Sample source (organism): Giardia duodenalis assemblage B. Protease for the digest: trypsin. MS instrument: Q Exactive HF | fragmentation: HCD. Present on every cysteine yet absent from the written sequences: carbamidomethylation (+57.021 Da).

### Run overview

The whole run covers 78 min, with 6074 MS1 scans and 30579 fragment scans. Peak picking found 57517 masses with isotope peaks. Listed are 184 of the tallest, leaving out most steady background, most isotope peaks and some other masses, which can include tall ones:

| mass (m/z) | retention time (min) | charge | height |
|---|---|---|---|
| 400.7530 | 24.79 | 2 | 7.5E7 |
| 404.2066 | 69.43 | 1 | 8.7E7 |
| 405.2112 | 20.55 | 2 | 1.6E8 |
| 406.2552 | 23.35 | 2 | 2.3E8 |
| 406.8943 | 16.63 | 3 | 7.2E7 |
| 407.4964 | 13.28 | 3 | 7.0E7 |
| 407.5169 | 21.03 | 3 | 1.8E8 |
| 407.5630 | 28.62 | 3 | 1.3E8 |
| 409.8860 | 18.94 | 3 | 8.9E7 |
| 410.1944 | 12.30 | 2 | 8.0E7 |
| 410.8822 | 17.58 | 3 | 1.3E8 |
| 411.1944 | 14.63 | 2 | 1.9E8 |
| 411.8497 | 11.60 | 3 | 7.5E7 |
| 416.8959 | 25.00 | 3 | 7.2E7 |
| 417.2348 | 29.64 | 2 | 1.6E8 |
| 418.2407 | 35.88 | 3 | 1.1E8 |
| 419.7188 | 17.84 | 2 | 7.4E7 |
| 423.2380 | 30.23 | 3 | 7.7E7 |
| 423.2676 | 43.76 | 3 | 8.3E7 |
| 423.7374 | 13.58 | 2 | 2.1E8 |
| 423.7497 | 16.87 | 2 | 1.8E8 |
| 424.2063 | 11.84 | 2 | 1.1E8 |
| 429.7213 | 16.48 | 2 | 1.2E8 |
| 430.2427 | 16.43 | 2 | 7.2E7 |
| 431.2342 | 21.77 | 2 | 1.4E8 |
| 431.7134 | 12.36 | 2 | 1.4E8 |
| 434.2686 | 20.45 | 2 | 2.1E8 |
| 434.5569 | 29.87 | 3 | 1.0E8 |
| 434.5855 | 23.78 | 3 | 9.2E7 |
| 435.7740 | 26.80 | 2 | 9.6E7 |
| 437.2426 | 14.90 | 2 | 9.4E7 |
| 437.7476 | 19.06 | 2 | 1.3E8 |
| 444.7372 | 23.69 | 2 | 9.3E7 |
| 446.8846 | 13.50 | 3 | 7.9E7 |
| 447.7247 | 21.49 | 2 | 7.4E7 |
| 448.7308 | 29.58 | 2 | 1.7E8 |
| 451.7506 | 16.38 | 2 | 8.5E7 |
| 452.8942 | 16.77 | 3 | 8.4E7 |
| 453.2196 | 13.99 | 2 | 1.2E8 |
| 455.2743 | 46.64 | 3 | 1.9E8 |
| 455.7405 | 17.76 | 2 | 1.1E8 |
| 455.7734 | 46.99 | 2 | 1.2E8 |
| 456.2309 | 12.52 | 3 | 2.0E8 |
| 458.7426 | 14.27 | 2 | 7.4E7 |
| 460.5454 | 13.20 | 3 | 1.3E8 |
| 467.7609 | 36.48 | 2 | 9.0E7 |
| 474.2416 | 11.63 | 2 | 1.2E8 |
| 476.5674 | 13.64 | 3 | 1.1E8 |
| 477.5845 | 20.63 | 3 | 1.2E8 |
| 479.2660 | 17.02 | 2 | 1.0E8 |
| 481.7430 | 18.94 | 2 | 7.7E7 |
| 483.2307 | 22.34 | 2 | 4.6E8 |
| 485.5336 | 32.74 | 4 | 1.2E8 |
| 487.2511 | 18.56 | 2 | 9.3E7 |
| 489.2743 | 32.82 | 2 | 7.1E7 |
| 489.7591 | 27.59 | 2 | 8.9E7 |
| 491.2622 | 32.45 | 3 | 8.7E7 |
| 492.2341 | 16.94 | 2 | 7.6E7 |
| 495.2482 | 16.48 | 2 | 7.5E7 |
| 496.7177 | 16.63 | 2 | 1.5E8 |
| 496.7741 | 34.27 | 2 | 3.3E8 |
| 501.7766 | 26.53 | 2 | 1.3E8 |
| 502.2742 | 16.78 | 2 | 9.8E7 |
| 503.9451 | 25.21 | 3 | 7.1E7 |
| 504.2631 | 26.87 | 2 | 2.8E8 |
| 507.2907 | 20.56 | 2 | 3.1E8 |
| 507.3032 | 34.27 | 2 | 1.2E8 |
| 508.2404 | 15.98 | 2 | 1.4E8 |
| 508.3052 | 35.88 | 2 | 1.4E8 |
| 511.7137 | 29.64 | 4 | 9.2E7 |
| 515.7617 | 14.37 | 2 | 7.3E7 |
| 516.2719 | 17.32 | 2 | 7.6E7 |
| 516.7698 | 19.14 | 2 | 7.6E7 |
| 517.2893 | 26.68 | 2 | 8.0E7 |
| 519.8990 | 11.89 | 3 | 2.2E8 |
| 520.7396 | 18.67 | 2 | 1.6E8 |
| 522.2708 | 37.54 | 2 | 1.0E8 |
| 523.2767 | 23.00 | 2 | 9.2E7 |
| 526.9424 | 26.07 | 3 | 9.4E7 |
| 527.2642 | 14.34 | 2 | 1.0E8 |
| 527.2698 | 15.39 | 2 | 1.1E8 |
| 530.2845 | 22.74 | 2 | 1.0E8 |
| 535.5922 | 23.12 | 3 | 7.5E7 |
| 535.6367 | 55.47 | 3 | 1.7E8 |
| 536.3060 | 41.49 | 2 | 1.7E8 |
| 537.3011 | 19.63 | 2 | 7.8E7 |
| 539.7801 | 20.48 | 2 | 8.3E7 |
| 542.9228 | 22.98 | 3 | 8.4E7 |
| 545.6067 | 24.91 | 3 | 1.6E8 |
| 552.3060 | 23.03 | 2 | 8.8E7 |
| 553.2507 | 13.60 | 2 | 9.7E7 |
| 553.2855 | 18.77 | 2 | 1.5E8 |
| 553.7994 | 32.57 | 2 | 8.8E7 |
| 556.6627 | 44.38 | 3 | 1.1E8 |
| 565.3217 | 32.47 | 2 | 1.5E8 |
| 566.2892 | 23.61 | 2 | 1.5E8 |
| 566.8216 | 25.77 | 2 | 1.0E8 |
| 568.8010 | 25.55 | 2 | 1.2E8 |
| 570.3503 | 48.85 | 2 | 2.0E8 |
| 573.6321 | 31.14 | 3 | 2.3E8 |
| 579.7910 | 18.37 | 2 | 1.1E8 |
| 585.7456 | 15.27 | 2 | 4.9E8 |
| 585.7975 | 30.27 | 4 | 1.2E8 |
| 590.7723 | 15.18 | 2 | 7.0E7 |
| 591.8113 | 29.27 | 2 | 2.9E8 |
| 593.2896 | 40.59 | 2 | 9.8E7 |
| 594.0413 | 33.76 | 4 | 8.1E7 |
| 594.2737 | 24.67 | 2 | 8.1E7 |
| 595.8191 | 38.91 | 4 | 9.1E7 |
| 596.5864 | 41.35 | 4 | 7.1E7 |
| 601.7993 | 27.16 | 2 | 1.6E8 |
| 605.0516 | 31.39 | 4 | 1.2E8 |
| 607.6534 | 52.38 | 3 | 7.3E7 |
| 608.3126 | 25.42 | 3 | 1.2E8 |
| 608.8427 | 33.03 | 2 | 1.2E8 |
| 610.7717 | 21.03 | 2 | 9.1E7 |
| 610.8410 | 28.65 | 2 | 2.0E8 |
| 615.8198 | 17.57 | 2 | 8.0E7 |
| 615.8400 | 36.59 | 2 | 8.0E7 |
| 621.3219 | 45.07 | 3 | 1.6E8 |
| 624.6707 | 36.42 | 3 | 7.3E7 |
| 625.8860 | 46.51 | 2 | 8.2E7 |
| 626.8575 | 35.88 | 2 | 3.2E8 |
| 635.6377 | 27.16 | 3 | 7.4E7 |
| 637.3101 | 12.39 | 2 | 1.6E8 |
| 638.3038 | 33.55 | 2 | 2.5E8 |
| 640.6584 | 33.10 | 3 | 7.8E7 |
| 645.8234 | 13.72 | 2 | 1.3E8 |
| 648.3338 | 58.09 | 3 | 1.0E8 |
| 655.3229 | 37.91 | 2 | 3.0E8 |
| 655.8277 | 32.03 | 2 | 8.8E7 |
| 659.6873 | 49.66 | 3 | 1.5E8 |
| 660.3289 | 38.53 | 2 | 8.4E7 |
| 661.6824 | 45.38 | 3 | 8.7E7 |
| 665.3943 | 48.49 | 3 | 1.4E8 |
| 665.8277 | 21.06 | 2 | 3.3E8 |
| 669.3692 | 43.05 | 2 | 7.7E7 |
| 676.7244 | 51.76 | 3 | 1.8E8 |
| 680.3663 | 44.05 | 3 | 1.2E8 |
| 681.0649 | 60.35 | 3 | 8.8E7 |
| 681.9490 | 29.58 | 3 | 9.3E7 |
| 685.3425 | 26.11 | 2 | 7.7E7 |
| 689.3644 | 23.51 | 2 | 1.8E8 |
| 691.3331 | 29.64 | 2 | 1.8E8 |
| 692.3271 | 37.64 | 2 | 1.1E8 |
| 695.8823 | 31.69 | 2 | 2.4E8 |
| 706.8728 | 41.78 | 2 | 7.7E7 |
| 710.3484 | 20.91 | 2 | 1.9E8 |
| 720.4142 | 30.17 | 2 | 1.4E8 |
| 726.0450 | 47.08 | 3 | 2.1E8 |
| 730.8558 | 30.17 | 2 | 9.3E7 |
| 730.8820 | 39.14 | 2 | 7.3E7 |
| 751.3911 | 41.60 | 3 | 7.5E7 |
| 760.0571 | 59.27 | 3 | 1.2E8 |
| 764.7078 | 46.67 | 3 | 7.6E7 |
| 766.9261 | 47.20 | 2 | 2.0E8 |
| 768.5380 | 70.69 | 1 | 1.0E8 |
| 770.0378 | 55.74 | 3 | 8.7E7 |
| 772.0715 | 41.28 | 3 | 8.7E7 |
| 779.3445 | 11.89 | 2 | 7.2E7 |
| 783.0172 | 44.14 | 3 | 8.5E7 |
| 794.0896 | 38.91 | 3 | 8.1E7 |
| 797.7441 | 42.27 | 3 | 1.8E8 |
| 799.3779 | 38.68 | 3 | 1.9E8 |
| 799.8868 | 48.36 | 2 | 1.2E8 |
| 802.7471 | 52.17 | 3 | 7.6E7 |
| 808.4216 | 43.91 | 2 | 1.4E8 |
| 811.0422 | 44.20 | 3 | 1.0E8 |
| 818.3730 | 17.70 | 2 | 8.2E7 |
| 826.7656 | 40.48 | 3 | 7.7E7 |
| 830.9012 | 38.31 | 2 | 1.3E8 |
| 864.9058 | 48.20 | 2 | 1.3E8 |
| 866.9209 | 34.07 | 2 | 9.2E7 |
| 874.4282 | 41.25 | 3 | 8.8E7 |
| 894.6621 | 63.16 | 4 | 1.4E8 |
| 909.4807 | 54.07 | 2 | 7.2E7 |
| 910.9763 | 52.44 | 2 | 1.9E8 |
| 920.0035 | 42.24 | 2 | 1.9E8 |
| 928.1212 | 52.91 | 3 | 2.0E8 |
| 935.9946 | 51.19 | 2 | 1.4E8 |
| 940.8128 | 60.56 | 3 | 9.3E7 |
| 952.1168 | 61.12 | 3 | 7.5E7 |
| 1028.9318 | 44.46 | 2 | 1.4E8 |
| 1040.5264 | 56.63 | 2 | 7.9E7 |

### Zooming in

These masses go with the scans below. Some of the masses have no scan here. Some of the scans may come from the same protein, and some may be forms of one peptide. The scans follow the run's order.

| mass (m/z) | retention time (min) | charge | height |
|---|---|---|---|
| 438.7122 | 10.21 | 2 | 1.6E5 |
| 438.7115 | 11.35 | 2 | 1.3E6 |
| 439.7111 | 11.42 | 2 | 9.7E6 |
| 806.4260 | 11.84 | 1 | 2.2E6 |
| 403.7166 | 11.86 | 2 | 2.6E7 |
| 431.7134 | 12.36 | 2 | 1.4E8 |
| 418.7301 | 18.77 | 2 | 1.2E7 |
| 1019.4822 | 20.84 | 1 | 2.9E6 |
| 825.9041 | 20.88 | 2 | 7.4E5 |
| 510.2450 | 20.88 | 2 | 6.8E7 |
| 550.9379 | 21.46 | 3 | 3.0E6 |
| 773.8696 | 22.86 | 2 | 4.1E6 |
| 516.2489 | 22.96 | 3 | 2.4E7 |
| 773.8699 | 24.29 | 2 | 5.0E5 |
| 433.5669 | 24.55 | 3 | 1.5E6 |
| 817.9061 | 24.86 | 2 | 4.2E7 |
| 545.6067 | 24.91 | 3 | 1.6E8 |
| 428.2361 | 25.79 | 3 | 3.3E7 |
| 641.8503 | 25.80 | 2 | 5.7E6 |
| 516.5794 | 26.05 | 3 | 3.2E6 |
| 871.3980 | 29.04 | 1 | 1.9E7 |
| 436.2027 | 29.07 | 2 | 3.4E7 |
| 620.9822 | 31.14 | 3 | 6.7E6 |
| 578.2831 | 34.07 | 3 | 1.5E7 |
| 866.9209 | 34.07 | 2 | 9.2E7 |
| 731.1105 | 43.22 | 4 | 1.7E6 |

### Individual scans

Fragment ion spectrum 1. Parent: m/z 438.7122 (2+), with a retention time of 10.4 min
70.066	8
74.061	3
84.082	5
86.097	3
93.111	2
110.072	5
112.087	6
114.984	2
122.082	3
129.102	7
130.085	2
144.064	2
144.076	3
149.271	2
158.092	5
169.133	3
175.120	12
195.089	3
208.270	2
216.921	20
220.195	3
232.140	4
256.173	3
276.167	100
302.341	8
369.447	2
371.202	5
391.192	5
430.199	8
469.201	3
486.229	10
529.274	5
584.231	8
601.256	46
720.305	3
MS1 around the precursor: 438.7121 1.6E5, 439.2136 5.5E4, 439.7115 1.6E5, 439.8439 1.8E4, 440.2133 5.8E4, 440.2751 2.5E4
Annotated peaks: {"74.061": "imm. T", "112.087": "imm. R-NH3", "158.092": "y1-NH3", "175.120": "y1", "256.173": "b2", "276.167": "y2", "371.202": "b3", "391.192": "y3", "430.199": "parent-NH3++", "469.201": "b4-NH3", "486.229": "b4", "584.231": "b5-NH3", "601.256": "b5"}
Suggested sequence: RVDDDTR
Confidence in the match: 0.99

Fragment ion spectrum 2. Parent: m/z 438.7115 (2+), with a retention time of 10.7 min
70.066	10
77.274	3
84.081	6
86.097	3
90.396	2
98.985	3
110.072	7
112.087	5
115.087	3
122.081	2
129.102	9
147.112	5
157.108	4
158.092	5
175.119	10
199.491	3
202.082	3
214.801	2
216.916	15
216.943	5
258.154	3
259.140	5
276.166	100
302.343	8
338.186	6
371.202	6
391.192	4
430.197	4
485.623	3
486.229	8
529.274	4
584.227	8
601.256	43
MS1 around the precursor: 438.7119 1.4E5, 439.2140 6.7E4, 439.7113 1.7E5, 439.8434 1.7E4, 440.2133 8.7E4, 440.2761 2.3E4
The same precursor as scan 1 and at about the same time. Shared peaks include scan 1's b3, b4, b5, y1, y2 and y3.
Annotated peaks: {"112.087": "imm. R-NH3", "157.108": "y1-H2O", "158.092": "y1-NH3", "175.119": "y1", "258.154": "y2-H2O", "259.140": "y2-NH3", "276.166": "y2", "371.202": "b3", "391.192": "y3", "430.197": "parent-NH3++", "486.229": "b4", "584.227": "b5-NH3", "601.256": "b5"}
Suggested sequence: RVDDDTR
Confidence in the match: 0.99

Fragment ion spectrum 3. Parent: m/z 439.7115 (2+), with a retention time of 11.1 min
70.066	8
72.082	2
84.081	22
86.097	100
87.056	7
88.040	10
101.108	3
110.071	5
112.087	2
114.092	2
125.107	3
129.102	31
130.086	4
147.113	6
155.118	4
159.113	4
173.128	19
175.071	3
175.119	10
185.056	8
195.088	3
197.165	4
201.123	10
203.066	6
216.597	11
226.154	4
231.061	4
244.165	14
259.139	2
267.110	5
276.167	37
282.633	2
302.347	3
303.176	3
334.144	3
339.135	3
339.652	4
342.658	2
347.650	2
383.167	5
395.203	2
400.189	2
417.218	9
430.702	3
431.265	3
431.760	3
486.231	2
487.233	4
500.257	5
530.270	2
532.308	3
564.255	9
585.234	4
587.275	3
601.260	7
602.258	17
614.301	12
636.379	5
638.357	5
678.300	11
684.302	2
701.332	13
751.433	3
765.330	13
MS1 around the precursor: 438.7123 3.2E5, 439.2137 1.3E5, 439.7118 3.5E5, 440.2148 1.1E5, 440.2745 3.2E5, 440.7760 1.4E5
Annotated peaks: {"86.097": "imm. L/I", "87.056": "imm. N", "112.087": "imm. R-NH3", "173.128": "a2", "175.119": "y1", "201.123": "b2", "282.633": "y4++", "303.176": "y2", "339.652": "y5++", "383.167": "y6++", "400.189": "y3-NH3", "417.218": "y3", "430.702": "parent-H2O++", "500.257": "y4-CH4SO", "564.255": "y4", "614.301": "y5-CH4SO", "678.300": "y5", "701.332": "y6-CH4SO", "765.330": "y6"}
Suggested sequence: LSNM(+15.99)NQR
Confidence in the match: 0.50
Not ruled out: ISNM(+15.99)NQR 0.50

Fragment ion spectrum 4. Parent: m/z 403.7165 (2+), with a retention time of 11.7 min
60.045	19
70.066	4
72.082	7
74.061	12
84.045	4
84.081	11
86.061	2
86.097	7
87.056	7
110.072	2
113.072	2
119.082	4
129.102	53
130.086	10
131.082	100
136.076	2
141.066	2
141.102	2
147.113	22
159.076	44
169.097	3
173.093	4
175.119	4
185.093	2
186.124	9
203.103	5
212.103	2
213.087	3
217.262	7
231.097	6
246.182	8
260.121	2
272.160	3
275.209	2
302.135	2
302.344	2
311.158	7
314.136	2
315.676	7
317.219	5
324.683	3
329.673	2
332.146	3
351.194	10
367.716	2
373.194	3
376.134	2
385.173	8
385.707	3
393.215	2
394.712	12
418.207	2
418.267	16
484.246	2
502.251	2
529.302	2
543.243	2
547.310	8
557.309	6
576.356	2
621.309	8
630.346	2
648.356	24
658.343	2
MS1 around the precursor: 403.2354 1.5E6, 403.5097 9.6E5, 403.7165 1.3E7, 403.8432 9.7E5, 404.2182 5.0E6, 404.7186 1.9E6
Annotated peaks: {"60.045": "a1", "72.082": "imm. V", "74.061": "imm. T", "84.045": "imm. E-H2O", "84.081": "imm. K-NH3", "129.102": "y1-H2O", "130.086": "y1-NH3", "131.082": "a2", "141.066": "b2-H2O", "147.113": "y1", "159.076": "b2", "173.093": "int. AT", "203.103": "int. TE-CO", "213.087": "int. TE-H2O", "231.097": "int. TE", "246.182": "y2", "260.121": "b3", "272.160": "int. TAV", "302.135": "int. ATE", "314.136": "int. TET-H2O", "315.676": "y6-H2O++", "317.219": "y3", "324.683": "y6++", "332.146": "int. TET", "351.194": "y7-H2O++", "394.712": "parent-H2O++", "418.267": "y4", "529.302": "y5-H2O", "543.243": "b6-H2O", "547.310": "y5", "630.346": "y6-H2O", "648.356": "y6"}
Suggested sequence: SATETAVK
Confidence in the match: 0.99

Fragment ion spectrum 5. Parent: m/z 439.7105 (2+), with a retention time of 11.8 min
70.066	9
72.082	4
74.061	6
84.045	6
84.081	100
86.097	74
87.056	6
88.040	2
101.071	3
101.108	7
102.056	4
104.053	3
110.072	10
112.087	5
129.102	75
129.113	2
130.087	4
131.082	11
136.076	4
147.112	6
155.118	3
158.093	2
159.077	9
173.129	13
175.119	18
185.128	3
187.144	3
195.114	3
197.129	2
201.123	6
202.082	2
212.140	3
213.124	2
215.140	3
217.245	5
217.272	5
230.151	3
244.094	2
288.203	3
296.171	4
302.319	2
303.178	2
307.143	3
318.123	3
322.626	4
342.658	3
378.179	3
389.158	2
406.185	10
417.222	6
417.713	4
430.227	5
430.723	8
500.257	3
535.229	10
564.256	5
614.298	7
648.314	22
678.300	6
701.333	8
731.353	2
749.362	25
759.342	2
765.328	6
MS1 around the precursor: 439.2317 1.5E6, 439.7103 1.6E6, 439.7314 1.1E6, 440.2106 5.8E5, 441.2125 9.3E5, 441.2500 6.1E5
Annotated peaks: {"84.045": "imm. Q-NH3", "86.097": "imm. L/I", "87.056": "imm. N", "101.071": "imm. Q", "104.053": "imm. M", "112.087": "imm. R-NH3", "129.113": "imm. R", "158.093": "y1-NH3", "173.129": "a2", "175.119": "y1", "201.123": "b2", "303.178": "y2", "417.222": "y3", "500.257": "y4-CH4SO", "564.256": "y4", "614.298": "y5-CH4SO", "678.300": "y5", "701.333": "y6-CH4SO", "765.328": "y6"}
Suggested sequence: LSNM(+15.99)NQR
Confidence in the match: 0.50
Not ruled out: ISNM(+15.99)NQR 0.50
Looks chimeric with: KTLEACR/2 at m/z 439.23, with b2 230.151, y3 406.185, y4 535.229, y5 648.314, y6 749.362

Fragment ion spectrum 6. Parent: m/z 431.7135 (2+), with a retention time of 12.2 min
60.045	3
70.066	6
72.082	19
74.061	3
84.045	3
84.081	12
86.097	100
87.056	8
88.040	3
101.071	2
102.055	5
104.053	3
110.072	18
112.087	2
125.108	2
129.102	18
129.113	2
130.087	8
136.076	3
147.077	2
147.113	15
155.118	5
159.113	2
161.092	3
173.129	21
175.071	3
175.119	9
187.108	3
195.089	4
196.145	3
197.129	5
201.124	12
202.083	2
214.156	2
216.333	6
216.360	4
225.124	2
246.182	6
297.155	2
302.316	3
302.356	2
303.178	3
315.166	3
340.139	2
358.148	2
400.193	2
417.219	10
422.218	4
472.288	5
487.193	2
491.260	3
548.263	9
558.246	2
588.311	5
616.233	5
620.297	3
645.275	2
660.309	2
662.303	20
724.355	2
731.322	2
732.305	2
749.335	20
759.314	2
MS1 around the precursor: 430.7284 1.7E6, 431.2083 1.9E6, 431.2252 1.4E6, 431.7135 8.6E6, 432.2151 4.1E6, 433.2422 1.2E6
Annotated peaks: {"60.045": "imm. S", "84.045": "imm. Q-NH3", "86.097": "imm. L/I", "87.056": "imm. N", "101.071": "imm. Q", "104.053": "imm. M", "112.087": "imm. R-NH3", "129.113": "imm. R", "173.129": "a2", "175.119": "y1", "201.124": "b2", "202.083": "int. SN", "297.155": "b3-H2O", "303.178": "y2", "315.166": "b3", "400.193": "y3-NH3", "417.219": "y3", "548.263": "y4", "645.275": "y5-NH3", "662.303": "y5", "731.322": "y6-H2O", "732.305": "y6-NH3", "749.335": "y6"}
Suggested sequence: LSNMNQR
Confidence in the match: 0.50
Not ruled out: ISNMNQR 0.50

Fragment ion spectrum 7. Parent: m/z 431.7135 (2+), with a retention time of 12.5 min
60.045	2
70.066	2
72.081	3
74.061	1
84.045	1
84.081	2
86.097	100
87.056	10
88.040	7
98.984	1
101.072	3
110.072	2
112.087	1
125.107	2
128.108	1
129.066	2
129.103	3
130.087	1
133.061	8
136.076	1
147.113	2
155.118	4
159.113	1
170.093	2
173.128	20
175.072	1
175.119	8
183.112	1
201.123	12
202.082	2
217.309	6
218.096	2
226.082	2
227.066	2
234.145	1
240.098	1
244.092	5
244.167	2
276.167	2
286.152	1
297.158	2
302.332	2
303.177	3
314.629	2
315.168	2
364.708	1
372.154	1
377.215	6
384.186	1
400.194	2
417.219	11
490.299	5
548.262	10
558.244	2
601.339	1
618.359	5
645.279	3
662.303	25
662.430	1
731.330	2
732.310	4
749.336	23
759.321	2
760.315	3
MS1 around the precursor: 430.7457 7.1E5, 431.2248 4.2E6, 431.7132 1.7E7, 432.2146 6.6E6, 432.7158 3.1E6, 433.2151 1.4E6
Annotated peaks: {"60.045": "imm. S", "84.045": "imm. Q-NH3", "86.097": "imm. L/I", "87.056": "imm. N", "101.072": "imm. Q", "112.087": "imm. R-NH3", "173.128": "a2", "175.119": "y1", "183.112": "b2-H2O", "201.123": "b2", "202.082": "int. SN", "286.152": "y2-NH3", "297.158": "b3-H2O", "303.177": "y2", "315.168": "b3", "400.194": "y3-NH3", "417.219": "y3", "548.262": "y4", "645.279": "y5-NH3", "662.303": "y5", "731.330": "y6-H2O", "732.310": "y6-NH3", "749.336": "y6"}
Suggested sequence: LSNMNQR
Confidence in the match: 0.50
Not ruled out: ISNMNQR 0.50
Looks chimeric with: DQQITTR/2 at m/z 431.22, with b2 244.092, y2 276.167, b3 372.154, y3 377.215, y4 490.299, y5 618.359

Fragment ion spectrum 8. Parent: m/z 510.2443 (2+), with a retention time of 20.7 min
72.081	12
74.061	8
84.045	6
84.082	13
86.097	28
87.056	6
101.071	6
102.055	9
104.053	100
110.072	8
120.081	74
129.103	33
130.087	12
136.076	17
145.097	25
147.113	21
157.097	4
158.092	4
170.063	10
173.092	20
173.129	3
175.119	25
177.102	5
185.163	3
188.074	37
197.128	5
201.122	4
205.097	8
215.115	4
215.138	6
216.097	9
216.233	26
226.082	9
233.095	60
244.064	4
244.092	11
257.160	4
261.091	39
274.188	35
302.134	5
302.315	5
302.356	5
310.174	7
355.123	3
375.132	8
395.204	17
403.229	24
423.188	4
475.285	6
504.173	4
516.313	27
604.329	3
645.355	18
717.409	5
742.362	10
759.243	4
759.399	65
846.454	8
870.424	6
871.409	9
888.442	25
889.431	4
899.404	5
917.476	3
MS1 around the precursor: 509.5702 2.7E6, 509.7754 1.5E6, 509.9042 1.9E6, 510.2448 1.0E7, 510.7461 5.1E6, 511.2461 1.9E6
Annotated peaks: {"72.081": "imm. V", "84.045": "imm. E-H2O", "86.097": "imm. L/I", "87.056": "imm. N", "102.055": "imm. E", "104.053": "imm. M", "158.092": "y1-NH3", "175.119": "y1", "216.097": "int. EN-CO", "226.082": "int. EN-H2O", "233.095": "a2", "244.092": "int. EN", "257.160": "y2-NH3", "261.091": "b2", "274.188": "y2", "375.132": "b3", "403.229": "y3", "504.173": "b4", "516.313": "y4", "645.355": "y5", "759.399": "y6", "870.424": "y7-H2O", "871.409": "y7-NH3", "888.442": "y7"}
Suggested sequence: MENEIEVR
Confidence in the match: 0.99

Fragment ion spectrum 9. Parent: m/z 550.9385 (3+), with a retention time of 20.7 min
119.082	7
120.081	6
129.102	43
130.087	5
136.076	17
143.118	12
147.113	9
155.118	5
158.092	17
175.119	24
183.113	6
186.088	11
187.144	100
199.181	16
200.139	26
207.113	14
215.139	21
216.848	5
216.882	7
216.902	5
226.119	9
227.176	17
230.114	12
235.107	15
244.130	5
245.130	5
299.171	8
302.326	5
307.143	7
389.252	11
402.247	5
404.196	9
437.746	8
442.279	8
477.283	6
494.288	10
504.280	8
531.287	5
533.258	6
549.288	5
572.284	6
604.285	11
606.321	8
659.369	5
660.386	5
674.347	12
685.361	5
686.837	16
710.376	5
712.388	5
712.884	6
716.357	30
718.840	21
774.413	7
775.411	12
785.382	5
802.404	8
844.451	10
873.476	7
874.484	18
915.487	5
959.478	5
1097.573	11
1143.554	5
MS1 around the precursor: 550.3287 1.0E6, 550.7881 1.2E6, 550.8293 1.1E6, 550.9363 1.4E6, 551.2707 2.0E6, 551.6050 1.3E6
Annotated peaks: {"158.092": "y1-NH3", "175.119": "y1", "187.144": "a2", "215.139": "b2", "244.130": "y4-NH3++", "389.252": "y3", "504.280": "y4", "572.284": "y10-CH4SO++", "604.285": "y10++", "686.837": "y12-CH4SO++", "716.357": "y6", "718.840": "y12++", "844.451": "y7", "959.478": "y8"}
Suggested sequence: TLTQTM(+15.99)DKPDDLTR
Confidence in the match: 0.99

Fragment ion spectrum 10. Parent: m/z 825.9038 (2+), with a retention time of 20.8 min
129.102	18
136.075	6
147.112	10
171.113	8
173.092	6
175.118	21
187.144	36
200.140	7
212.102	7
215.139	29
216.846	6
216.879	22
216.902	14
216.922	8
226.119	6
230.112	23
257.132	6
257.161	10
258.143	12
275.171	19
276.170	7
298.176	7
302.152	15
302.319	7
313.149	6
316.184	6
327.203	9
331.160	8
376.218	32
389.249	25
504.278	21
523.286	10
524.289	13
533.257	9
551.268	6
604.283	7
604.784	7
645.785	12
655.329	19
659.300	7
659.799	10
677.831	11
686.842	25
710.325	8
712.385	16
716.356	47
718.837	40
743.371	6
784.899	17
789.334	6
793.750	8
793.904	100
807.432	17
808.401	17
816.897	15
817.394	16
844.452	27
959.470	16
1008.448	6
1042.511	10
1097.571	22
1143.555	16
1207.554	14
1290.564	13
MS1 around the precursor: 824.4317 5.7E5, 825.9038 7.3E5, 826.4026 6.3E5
Same neutral mass as scan 9, at another charge and at about the same time. Shared peaks include scan 9's y1, y3, y4, y6, y7, y8, y10++ and y12++.
Annotated peaks: {"175.118": "y1", "187.144": "a2", "215.139": "b2", "276.170": "y2", "298.176": "b3-H2O", "313.149": "int. TQT-H2O", "316.184": "b3", "331.160": "int. TQT", "389.249": "y3", "504.278": "y4", "604.283": "y10++", "604.784": "y10++ isotope", "659.300": "y11-H2O++", "659.799": "y11-NH3++", "686.842": "y12-CH4SO++", "710.325": "y12-NH3++", "716.356": "y6", "718.837": "y12++", "789.334": "b7-H2O", "793.904": "parent-CH4SO++", "816.897": "parent-H2O++", "817.394": "parent-NH3++", "844.452": "y7", "959.470": "y8", "1042.511": "y9-CH4SO", "1143.555": "y10-CH4SO", "1207.554": "y10"}
Suggested sequence: TLTQTM(+15.99)DKPDDLTR
Confidence in the match: 0.99

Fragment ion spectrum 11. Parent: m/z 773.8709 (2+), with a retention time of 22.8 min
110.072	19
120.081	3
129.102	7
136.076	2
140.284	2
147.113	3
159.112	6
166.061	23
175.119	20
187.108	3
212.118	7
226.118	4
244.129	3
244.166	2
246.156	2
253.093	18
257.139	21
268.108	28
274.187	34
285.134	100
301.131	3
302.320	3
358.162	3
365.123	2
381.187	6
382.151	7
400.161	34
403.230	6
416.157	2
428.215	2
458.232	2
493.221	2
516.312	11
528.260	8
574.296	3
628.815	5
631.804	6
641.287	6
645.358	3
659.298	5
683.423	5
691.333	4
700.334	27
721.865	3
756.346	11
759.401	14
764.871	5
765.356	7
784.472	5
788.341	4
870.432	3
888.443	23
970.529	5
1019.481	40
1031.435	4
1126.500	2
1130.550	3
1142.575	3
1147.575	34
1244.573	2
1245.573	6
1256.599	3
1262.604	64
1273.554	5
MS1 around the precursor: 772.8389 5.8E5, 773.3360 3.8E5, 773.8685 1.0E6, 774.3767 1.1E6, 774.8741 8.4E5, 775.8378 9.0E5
Relative to scan 8, this peptide measures about 527.25 Da heavier. Recurring here: scan 8's y1, y2, y3, y4, y5, y6 and y7. Shifted by that mass: that scan's b2 to 788.341 (b6 here), b4 to 1031.435 (b8 here).
Annotated peaks: {"110.072": "imm. H", "120.081": "imm. F", "175.119": "y1", "244.129": "int. DK", "253.093": "int. HD", "257.139": "a2", "274.187": "y2", "285.134": "b2", "381.187": "int. HDK", "382.151": "b3-H2O", "400.161": "b3", "403.230": "y3", "516.312": "y4", "528.260": "b4", "574.296": "y9++", "631.804": "y10++", "641.287": "b5-H2O", "645.358": "y5", "659.298": "b5", "691.333": "y11-H2O++", "700.334": "y11++", "759.401": "y6", "764.871": "parent-H2O++", "765.356": "parent-NH3++", "788.341": "b6", "870.432": "y7-H2O", "888.443": "y7", "1019.481": "y8", "1031.435": "b8", "1126.500": "b9-H2O", "1130.550": "y9-NH3", "1147.575": "y9", "1245.573": "y10-NH3", "1262.604": "y10", "1273.554": "b10"}
Suggested sequence: FHDKMENEIEVR
Confidence in the match: 0.99

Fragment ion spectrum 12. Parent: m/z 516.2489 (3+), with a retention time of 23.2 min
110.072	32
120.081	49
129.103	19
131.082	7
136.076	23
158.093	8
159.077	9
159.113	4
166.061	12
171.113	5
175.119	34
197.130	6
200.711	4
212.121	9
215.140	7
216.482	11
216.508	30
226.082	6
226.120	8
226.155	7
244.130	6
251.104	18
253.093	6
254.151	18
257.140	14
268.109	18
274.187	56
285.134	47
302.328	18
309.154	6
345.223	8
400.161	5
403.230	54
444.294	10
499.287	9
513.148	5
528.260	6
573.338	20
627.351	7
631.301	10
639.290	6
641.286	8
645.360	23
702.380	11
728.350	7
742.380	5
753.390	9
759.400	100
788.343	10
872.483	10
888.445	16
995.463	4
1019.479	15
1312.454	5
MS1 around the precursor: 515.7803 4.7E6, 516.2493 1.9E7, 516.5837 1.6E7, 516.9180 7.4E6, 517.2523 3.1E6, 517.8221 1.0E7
The same neutral mass as scan 11, at another charge and at about the same time. The peaks in common include that scan's b6, y1, y2, y3, y5, y6, y7 and y8.
Annotated peaks: {"110.072": "imm. H", "120.081": "imm. F", "158.093": "y1-NH3", "175.119": "y1", "244.130": "int. DK", "253.093": "int. HD", "257.140": "a2", "274.187": "y2", "285.134": "b2", "400.161": "b3", "403.230": "y3", "499.287": "y4-NH3", "528.260": "b4", "627.351": "y5-H2O", "641.286": "b5-H2O", "645.360": "y5", "742.380": "y6-NH3", "759.400": "y6", "788.343": "b6", "888.445": "y7", "1019.479": "y8"}
Suggested sequence: FHDKMENEIEVR
Confidence in the match: 0.99
Looks chimeric with: GTIGEEVVAR/2 at m/z 515.78, with b2 159.077, y3 345.223, y4 444.294, y5 573.338, y6 702.380, y8 872.483

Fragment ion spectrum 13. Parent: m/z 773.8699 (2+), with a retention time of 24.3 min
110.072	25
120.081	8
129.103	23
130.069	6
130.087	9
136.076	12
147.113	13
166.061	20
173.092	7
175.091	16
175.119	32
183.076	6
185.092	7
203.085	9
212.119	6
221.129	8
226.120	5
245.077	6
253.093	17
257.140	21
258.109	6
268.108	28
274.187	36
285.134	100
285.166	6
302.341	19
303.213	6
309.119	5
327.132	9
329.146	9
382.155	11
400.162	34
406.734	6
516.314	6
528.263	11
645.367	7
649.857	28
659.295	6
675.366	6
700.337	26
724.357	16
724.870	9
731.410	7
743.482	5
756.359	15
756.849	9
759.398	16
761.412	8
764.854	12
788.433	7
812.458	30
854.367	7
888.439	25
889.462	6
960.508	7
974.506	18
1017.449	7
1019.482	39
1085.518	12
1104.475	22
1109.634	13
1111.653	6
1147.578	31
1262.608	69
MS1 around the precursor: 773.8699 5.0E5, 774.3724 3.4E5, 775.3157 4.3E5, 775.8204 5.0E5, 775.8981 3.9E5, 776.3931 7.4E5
Same neutral mass as scan 12, in a different charge state. The peaks in common include scan 12's b2, b3, b4, y1, y2, y6, y7 and y8.
Annotated peaks: {"110.072": "imm. H", "120.081": "imm. F", "175.119": "y1", "253.093": "int. HD", "257.140": "a2", "274.187": "y2", "285.134": "b2", "382.155": "b3-H2O", "400.162": "b3", "516.314": "y4", "528.263": "b4", "659.295": "b5", "700.337": "y11++", "759.398": "y6", "888.439": "y7", "1019.482": "y8", "1147.578": "y9", "1262.608": "y10"}
Suggested sequence: FHDKMENEIEVR
Confidence in the match: 0.99

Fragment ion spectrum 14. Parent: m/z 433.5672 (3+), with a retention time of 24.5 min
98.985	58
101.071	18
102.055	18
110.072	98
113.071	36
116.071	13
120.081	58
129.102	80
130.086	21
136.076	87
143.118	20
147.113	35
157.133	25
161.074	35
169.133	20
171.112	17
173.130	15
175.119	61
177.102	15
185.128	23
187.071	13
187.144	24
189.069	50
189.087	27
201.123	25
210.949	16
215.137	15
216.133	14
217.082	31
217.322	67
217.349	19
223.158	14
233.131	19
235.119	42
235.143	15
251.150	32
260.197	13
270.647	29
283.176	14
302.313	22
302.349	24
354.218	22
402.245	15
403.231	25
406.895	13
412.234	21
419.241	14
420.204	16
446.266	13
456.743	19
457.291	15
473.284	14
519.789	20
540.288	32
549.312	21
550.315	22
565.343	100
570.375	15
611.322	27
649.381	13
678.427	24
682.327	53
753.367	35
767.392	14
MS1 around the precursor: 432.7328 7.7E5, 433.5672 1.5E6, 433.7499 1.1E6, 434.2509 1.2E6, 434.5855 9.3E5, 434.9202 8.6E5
Annotated peaks: {"110.072": "imm. H", "175.119": "y1", "233.131": "a2", "270.647": "y4++", "403.231": "y3", "412.234": "parent-CH4SO+++", "519.789": "y9++", "540.288": "y4", "611.322": "y5"}
Suggested sequence: M(+15.99)IKDAIAHLDR
Confidence in the match: 0.95

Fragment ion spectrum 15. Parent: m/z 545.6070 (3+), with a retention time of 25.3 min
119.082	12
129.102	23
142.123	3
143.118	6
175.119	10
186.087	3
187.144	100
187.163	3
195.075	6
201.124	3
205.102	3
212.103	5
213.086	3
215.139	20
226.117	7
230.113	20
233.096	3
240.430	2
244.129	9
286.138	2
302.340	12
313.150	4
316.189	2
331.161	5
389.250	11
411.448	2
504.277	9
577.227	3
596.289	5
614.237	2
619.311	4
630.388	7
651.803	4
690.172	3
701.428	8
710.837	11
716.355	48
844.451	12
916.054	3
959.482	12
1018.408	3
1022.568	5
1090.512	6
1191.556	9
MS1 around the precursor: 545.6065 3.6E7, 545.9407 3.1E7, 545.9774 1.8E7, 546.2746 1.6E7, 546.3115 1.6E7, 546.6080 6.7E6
Relative to scan 10, this peptide measures about 15.99 Da lighter. Shared peaks include that scan's b2, b3, y1, y3, y4, y6, y7 and y8. Moved by the same mass, divided by the ion's charge: scan 10's y10 to 1191.556, y10++ to 596.289, y12++ to 710.837.
Annotated peaks: {"175.119": "y1", "187.144": "a2", "205.102": "int. TM-CO", "212.103": "int. TQ-H2O", "213.086": "int. PD", "215.139": "b2", "230.113": "int. TQ", "233.096": "int. TM", "244.129": "y4-NH3++", "313.150": "int. TQT-H2O", "316.189": "b3", "331.161": "int. TQT", "389.250": "y3", "504.277": "y4", "596.289": "y10++", "619.311": "y5", "651.803": "y11-NH3++", "710.837": "y12++", "716.355": "y6", "844.451": "y7", "959.482": "y8", "1090.512": "y9", "1191.556": "y10"}
Suggested sequence: TLTQTMDKPDDLTR
Confidence in the match: 0.99

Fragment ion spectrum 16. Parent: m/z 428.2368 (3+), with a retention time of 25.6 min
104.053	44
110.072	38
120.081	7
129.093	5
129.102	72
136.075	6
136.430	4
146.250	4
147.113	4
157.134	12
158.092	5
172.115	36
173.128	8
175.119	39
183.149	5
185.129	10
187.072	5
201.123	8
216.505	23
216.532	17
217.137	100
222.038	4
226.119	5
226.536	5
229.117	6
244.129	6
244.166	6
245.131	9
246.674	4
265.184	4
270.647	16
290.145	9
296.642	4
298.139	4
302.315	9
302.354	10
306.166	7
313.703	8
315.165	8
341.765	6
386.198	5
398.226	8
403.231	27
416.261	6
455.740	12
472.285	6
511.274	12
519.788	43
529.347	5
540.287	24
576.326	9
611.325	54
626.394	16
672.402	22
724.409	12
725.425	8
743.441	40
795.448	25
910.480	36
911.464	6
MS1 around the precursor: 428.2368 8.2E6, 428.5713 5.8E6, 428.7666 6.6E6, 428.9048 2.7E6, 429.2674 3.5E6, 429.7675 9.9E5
Relative to scan 14, this peptide measures about 15.99 Da lighter. Recurring here: that scan's y1, y3, y4, y4++, y5 and y9++.
Annotated peaks: {"104.053": "imm. M", "110.072": "imm. H", "157.134": "int. AI-CO", "158.092": "y1-NH3", "175.119": "y1", "185.129": "int. AI", "187.072": "int. DA", "201.123": "int. LD-CO", "217.137": "a2", "229.117": "int. LD", "244.129": "int. KD", "245.131": "b2", "270.647": "y4++", "290.145": "y2", "306.166": "y5++", "315.165": "int. KDA", "398.226": "y7++", "403.231": "y3", "455.740": "y8++", "511.274": "y9-NH3++", "519.788": "y9++", "540.287": "y4", "576.326": "y10++", "611.325": "y5", "724.409": "y6", "795.448": "y7", "910.480": "y8"}
Suggested sequence: MIKDAIAHLDR
Confidence in the match: 0.99

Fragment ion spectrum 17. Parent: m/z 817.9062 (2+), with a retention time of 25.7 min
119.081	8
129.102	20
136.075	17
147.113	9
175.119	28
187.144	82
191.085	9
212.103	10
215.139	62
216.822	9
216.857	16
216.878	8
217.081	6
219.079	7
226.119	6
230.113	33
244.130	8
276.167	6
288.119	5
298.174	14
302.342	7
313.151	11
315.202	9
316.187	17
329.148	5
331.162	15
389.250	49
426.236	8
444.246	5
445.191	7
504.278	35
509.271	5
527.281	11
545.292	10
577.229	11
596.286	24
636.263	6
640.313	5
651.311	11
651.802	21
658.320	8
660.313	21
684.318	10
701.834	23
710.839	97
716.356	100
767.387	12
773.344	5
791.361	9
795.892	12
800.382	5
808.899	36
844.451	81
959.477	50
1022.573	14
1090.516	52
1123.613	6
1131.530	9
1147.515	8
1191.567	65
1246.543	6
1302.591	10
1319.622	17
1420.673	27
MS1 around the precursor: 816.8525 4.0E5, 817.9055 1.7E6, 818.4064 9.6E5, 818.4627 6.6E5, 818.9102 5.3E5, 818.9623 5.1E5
The same neutral mass as scan 15, at another charge and at about the same time. Recurring here: scan 15's y4, y6, y7, y8, y9, y10, y10++ and y12++.
Annotated peaks: {"175.119": "y1", "187.144": "a2", "212.103": "int. TQ-H2O", "215.139": "b2", "230.113": "int. TQ", "244.130": "int. DK", "276.167": "y2", "298.174": "b3-H2O", "313.151": "int. TQT-H2O", "316.187": "b3", "331.162": "int. TQT", "389.250": "y3", "426.236": "b4-H2O", "444.246": "b4", "445.191": "int. DDLT", "504.278": "y4", "527.281": "b5-H2O", "545.292": "b5", "596.286": "y10++", "651.311": "y11-H2O++", "651.802": "y11-NH3++", "658.320": "b6-H2O", "660.313": "y11++", "701.834": "y12-H2O++", "710.839": "y12++", "716.356": "y6", "767.387": "y13++", "773.344": "b7-H2O", "791.361": "b7", "808.899": "parent-H2O++", "844.451": "y7", "959.477": "y8", "1090.516": "y9", "1131.530": "b10", "1191.567": "y10", "1302.591": "y11-NH3", "1319.622": "y11", "1420.673": "y12"}
Suggested sequence: TLTQTMDKPDDLTR
Confidence in the match: 0.99

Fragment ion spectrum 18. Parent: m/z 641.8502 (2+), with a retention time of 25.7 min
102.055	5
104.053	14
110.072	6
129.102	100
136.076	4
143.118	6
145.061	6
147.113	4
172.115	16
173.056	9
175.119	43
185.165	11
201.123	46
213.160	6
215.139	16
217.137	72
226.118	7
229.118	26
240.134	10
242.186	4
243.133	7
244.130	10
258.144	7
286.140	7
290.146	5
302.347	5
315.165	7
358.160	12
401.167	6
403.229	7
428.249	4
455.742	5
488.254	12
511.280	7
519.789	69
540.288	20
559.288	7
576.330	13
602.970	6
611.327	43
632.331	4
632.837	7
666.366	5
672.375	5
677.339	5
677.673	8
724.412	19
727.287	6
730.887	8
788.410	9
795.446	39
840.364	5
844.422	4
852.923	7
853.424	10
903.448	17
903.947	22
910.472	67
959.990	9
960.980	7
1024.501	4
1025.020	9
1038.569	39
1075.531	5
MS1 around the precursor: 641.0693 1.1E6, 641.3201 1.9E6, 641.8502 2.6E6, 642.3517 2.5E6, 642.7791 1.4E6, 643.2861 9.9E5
Same neutral mass as scan 16, at another charge and at about the same time. Shared peaks include that scan's y4, y5, y6, y7, y8, y8++, y9++ and y10++.
Annotated peaks: {"104.053": "imm. M", "110.072": "imm. H", "175.119": "y1", "201.123": "int. LD-CO", "217.137": "a2", "229.118": "int. LD", "242.186": "int. IK", "244.130": "int. KD", "290.146": "y2", "315.165": "int. KDA", "403.229": "y3", "428.249": "int. IKDA", "455.742": "y8++", "488.254": "b4", "511.280": "y9-NH3++", "519.789": "y9++", "540.288": "y4", "559.288": "b5", "576.330": "y10++", "611.327": "y5", "672.375": "b6", "724.412": "y6", "795.446": "y7", "910.472": "y8", "1038.569": "y9"}
Suggested sequence: MIKDAIAHLDR
Confidence in the match: 0.99

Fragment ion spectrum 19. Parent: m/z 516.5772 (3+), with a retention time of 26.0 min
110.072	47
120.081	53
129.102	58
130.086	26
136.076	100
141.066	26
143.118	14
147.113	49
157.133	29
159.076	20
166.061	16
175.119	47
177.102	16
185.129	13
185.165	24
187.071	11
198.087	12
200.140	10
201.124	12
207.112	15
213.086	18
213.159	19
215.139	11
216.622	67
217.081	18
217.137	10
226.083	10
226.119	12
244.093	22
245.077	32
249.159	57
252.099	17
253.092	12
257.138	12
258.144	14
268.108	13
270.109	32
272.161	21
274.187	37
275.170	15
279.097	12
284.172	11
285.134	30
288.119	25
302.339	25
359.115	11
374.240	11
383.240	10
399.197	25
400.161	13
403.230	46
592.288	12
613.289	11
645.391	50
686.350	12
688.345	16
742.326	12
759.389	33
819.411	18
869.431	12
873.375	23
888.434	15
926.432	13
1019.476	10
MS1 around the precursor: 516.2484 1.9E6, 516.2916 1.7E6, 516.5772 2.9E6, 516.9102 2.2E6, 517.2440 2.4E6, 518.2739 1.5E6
Annotated peaks: {"110.072": "imm. H", "120.081": "imm. F", "175.119": "y1", "257.138": "a2", "274.187": "y2", "285.134": "b2", "400.161": "b3", "403.230": "y3"}
Suggested sequence: FHDKMEDEIEVR
Confidence in the match: 0.55
Not ruled out: something else 0.45

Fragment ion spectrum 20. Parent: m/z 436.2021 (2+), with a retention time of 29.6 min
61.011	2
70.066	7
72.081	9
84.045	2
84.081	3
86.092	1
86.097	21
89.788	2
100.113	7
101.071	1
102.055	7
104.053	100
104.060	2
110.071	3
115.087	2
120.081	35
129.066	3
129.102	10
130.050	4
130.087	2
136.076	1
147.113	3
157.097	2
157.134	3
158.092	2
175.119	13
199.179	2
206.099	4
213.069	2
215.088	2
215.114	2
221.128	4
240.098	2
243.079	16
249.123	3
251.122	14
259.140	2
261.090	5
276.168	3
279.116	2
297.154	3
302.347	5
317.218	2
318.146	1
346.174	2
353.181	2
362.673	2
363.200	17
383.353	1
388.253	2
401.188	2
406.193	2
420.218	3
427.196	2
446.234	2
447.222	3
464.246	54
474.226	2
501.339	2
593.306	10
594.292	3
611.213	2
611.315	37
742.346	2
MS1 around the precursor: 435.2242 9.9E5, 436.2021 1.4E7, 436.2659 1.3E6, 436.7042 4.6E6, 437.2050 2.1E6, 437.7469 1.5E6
Annotated peaks: {"102.055": "a1", "104.053": "imm. M", "120.081": "imm. F", "130.050": "b1", "158.092": "y1-NH3", "175.119": "y1", "221.128": "int. FT-CO", "243.079": "b2-H2O", "249.123": "int. FT", "251.122": "int. MF-CO", "259.140": "y2-NH3", "261.090": "b2", "276.168": "y2", "279.116": "int. MF", "297.154": "y5-H2O++", "346.174": "y3-NH3", "362.673": "y6-H2O++", "363.200": "y3", "427.196": "parent-H2O++", "446.234": "y4-H2O", "447.222": "y4-NH3", "464.246": "y4", "593.306": "y5-H2O", "594.292": "y5-NH3", "611.315": "y5", "742.346": "y6"}
Suggested sequence: (+42.01)-SMFTSTR
Confidence in the match: 0.99

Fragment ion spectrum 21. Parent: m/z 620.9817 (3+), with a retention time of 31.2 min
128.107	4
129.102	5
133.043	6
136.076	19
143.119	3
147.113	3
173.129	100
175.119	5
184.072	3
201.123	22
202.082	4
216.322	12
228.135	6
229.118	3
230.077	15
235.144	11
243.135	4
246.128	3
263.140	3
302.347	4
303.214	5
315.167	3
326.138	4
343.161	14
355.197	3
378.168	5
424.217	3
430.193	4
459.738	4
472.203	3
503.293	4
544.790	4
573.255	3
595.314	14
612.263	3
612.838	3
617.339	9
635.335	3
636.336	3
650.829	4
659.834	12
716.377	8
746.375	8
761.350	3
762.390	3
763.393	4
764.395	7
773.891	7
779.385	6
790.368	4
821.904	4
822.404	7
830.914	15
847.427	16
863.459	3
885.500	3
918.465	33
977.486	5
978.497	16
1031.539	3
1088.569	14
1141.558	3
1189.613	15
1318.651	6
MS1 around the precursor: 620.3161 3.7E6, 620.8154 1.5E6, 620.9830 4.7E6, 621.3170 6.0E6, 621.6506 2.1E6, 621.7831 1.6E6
Annotated peaks: {"129.102": "y1-H2O", "147.113": "y1", "173.129": "a2", "201.123": "b2", "202.082": "int. ND-CO", "228.135": "int. LN", "229.118": "int. DL", "230.077": "int. ND", "243.135": "int. LE", "303.214": "y2", "315.167": "b3", "343.161": "int. LND", "424.217": "y7++", "430.193": "b4", "459.738": "y8++", "472.203": "int. NDLE", "503.293": "y4", "544.790": "y10++", "595.314": "y11++", "617.339": "y5", "650.829": "y12-H2O++", "659.834": "y12++", "716.377": "y13++", "746.375": "y6", "773.891": "y14++", "821.904": "y15-H2O++", "822.404": "y15-NH3++", "830.914": "y15++", "847.427": "y7", "918.465": "y8", "1031.539": "y9", "1088.569": "y10", "1189.613": "y11", "1318.651": "y12"}
Suggested sequence: SLNDLETGIATENAERK
Confidence in the match: 0.50
Not ruled out: SLNDLETGLATENAERK 0.50

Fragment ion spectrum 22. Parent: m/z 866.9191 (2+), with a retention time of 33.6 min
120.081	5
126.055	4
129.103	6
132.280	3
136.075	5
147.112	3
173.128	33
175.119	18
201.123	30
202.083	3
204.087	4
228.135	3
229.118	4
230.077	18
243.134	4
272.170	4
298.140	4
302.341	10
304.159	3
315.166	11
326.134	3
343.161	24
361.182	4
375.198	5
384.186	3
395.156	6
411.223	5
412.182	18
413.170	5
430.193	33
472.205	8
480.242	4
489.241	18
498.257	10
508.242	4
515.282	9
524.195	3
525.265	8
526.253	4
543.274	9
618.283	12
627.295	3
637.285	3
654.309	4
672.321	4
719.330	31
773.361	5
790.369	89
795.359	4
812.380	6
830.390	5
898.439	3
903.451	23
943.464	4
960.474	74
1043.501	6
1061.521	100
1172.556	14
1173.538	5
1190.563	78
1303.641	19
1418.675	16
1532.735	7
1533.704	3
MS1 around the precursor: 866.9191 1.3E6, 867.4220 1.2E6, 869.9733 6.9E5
Annotated peaks: {"173.128": "a2", "175.119": "y1", "201.123": "b2", "202.083": "int. ND-CO", "228.135": "int. LN", "229.118": "int. DL", "230.077": "int. ND", "243.134": "int. LE", "298.140": "b3-NH3", "304.159": "y2", "315.166": "b3", "343.161": "int. LND", "375.198": "y3", "412.182": "b4-H2O", "413.170": "b4-NH3", "430.193": "b4", "472.205": "int. NDLE", "489.241": "y4", "515.282": "a5", "525.265": "b5-H2O", "526.253": "b5-NH3", "543.274": "b5", "618.283": "y5", "654.309": "b6-H2O", "672.321": "b6", "719.330": "y6", "773.361": "b7", "790.369": "y7", "812.380": "b8-H2O", "830.390": "b8", "903.451": "y8", "943.464": "b9", "960.474": "y9", "1043.501": "y10-H2O", "1061.521": "y10", "1172.556": "y11-H2O", "1173.538": "y11-NH3", "1190.563": "y11", "1303.641": "y12", "1418.675": "y13"}
Suggested sequence: SLNDLETGIATENAER
Confidence in the match: 0.50
Not ruled out: SLNDLETGLATENAER 0.50

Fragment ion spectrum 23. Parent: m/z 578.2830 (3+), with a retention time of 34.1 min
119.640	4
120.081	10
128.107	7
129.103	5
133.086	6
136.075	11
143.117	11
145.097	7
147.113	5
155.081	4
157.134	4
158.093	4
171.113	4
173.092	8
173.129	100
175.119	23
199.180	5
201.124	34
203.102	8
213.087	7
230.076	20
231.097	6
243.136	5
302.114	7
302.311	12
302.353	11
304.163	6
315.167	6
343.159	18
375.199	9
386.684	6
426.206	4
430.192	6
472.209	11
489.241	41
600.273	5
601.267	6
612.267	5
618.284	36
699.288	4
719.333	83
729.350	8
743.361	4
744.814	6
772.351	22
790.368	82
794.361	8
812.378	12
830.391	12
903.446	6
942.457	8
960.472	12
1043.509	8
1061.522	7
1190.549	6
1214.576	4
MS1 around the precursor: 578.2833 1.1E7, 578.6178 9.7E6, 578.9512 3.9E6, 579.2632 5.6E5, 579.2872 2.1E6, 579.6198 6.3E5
Annotated peaks: {"143.117": "int. GI-CO", "145.097": "int. AT-CO", "155.081": "int. AT-H2O", "158.093": "y1-NH3", "171.113": "int. GI", "173.092": "int. AT", "173.129": "a2", "175.119": "y1", "201.124": "b2", "203.102": "int. ET-CO", "213.087": "int. ET-H2O", "230.076": "int. ND", "231.097": "int. ET", "243.136": "int. LE", "304.163": "y2", "315.167": "b3", "343.159": "int. LND", "375.199": "y3", "386.684": "y7-H2O++", "430.192": "b4", "472.209": "y4-NH3", "489.241": "y4", "600.273": "y5-H2O", "618.284": "y5", "719.333": "y6", "772.351": "y7-H2O", "790.368": "y7", "812.378": "b8-H2O", "830.391": "b8", "903.446": "y8", "942.457": "y9-H2O", "960.472": "y9", "1043.509": "y10-H2O", "1061.522": "y10"}
Suggested sequence: SLNDLETGIATENAER
Confidence in the match: 0.50
Not ruled out: SLNDLETGLATENAER 0.50

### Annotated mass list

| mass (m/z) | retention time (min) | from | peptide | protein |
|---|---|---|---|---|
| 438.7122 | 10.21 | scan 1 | RVDDDTR | Beta-giardin (A0A132NR71) |
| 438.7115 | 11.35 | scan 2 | RVDDDTR | Beta-giardin (A0A132NR71) |
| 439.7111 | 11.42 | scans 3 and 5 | LSNM(+15.99)NQR (I or L uncertain) | Beta-giardin (A0A132NR71) |
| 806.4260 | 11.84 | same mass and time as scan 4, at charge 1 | SATETAVK | Beta-giardin (A0A132NR71) |
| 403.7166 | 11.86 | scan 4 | SATETAVK | Beta-giardin (A0A132NR71) |
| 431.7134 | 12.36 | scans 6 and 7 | LSNMNQR (I or L uncertain) | Beta-giardin (A0A132NR71) |
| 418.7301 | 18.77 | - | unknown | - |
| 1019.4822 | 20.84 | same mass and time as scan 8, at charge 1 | MENEIEVR | Beta-giardin (A0A132NR71) |
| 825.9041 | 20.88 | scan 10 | TLTQTM(+15.99)DKPDDLTR | Beta-giardin (A0A132NR71) |
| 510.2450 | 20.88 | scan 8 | MENEIEVR | Beta-giardin (A0A132NR71) |
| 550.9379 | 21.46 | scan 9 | TLTQTM(+15.99)DKPDDLTR | Beta-giardin (A0A132NR71) |
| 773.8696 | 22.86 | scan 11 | FHDKMENEIEVR | Beta-giardin (A0A132NR71) |
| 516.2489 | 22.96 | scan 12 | FHDKMENEIEVR | Beta-giardin (A0A132NR71) |
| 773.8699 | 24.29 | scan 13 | FHDKMENEIEVR | Beta-giardin (A0A132NR71) |
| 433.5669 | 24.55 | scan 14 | M(+15.99)IKDAIAHLDR | Beta-giardin (A0A132NR71) |
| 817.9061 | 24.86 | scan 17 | TLTQTMDKPDDLTR | Beta-giardin (A0A132NR71) |
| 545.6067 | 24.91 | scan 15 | TLTQTMDKPDDLTR | Beta-giardin (A0A132NR71) |
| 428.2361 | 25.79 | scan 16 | MIKDAIAHLDR | Beta-giardin (A0A132NR71) |
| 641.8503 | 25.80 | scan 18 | MIKDAIAHLDR | Beta-giardin (A0A132NR71) |
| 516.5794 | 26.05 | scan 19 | FHDKMEDEIEVR (uncertain) | Beta-giardin (A0A132NR71) (or a close relative), if the peptide is right |
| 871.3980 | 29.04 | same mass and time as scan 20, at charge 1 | (+42.01)-SMFTSTR | Beta-giardin (A0A132NR71) |
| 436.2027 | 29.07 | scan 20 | (+42.01)-SMFTSTR | Beta-giardin (A0A132NR71) |
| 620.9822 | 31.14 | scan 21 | SLNDLETGIATENAERK (I or L uncertain) | a variant or close relative of Beta-giardin (A0A132NR71) |
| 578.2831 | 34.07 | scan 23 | SLNDLETGIATENAER (I or L uncertain) | a variant or close relative of Beta-giardin (A0A132NR71) |
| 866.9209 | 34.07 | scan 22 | SLNDLETGIATENAER (I or L uncertain) | a variant or close relative of Beta-giardin (A0A132NR71) |
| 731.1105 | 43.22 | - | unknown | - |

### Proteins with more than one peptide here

- Scans 1, 2, 3, 4, 5, 6, 7, 8, 9, 10, 11, 12, 13, 14, 15, 16, 17, 18, 20, 21, 22 and 23: 10 peptides of Beta-giardin (QR46_3382, A0A132NR71) or of its close relatives. Scan 19 may belong here too.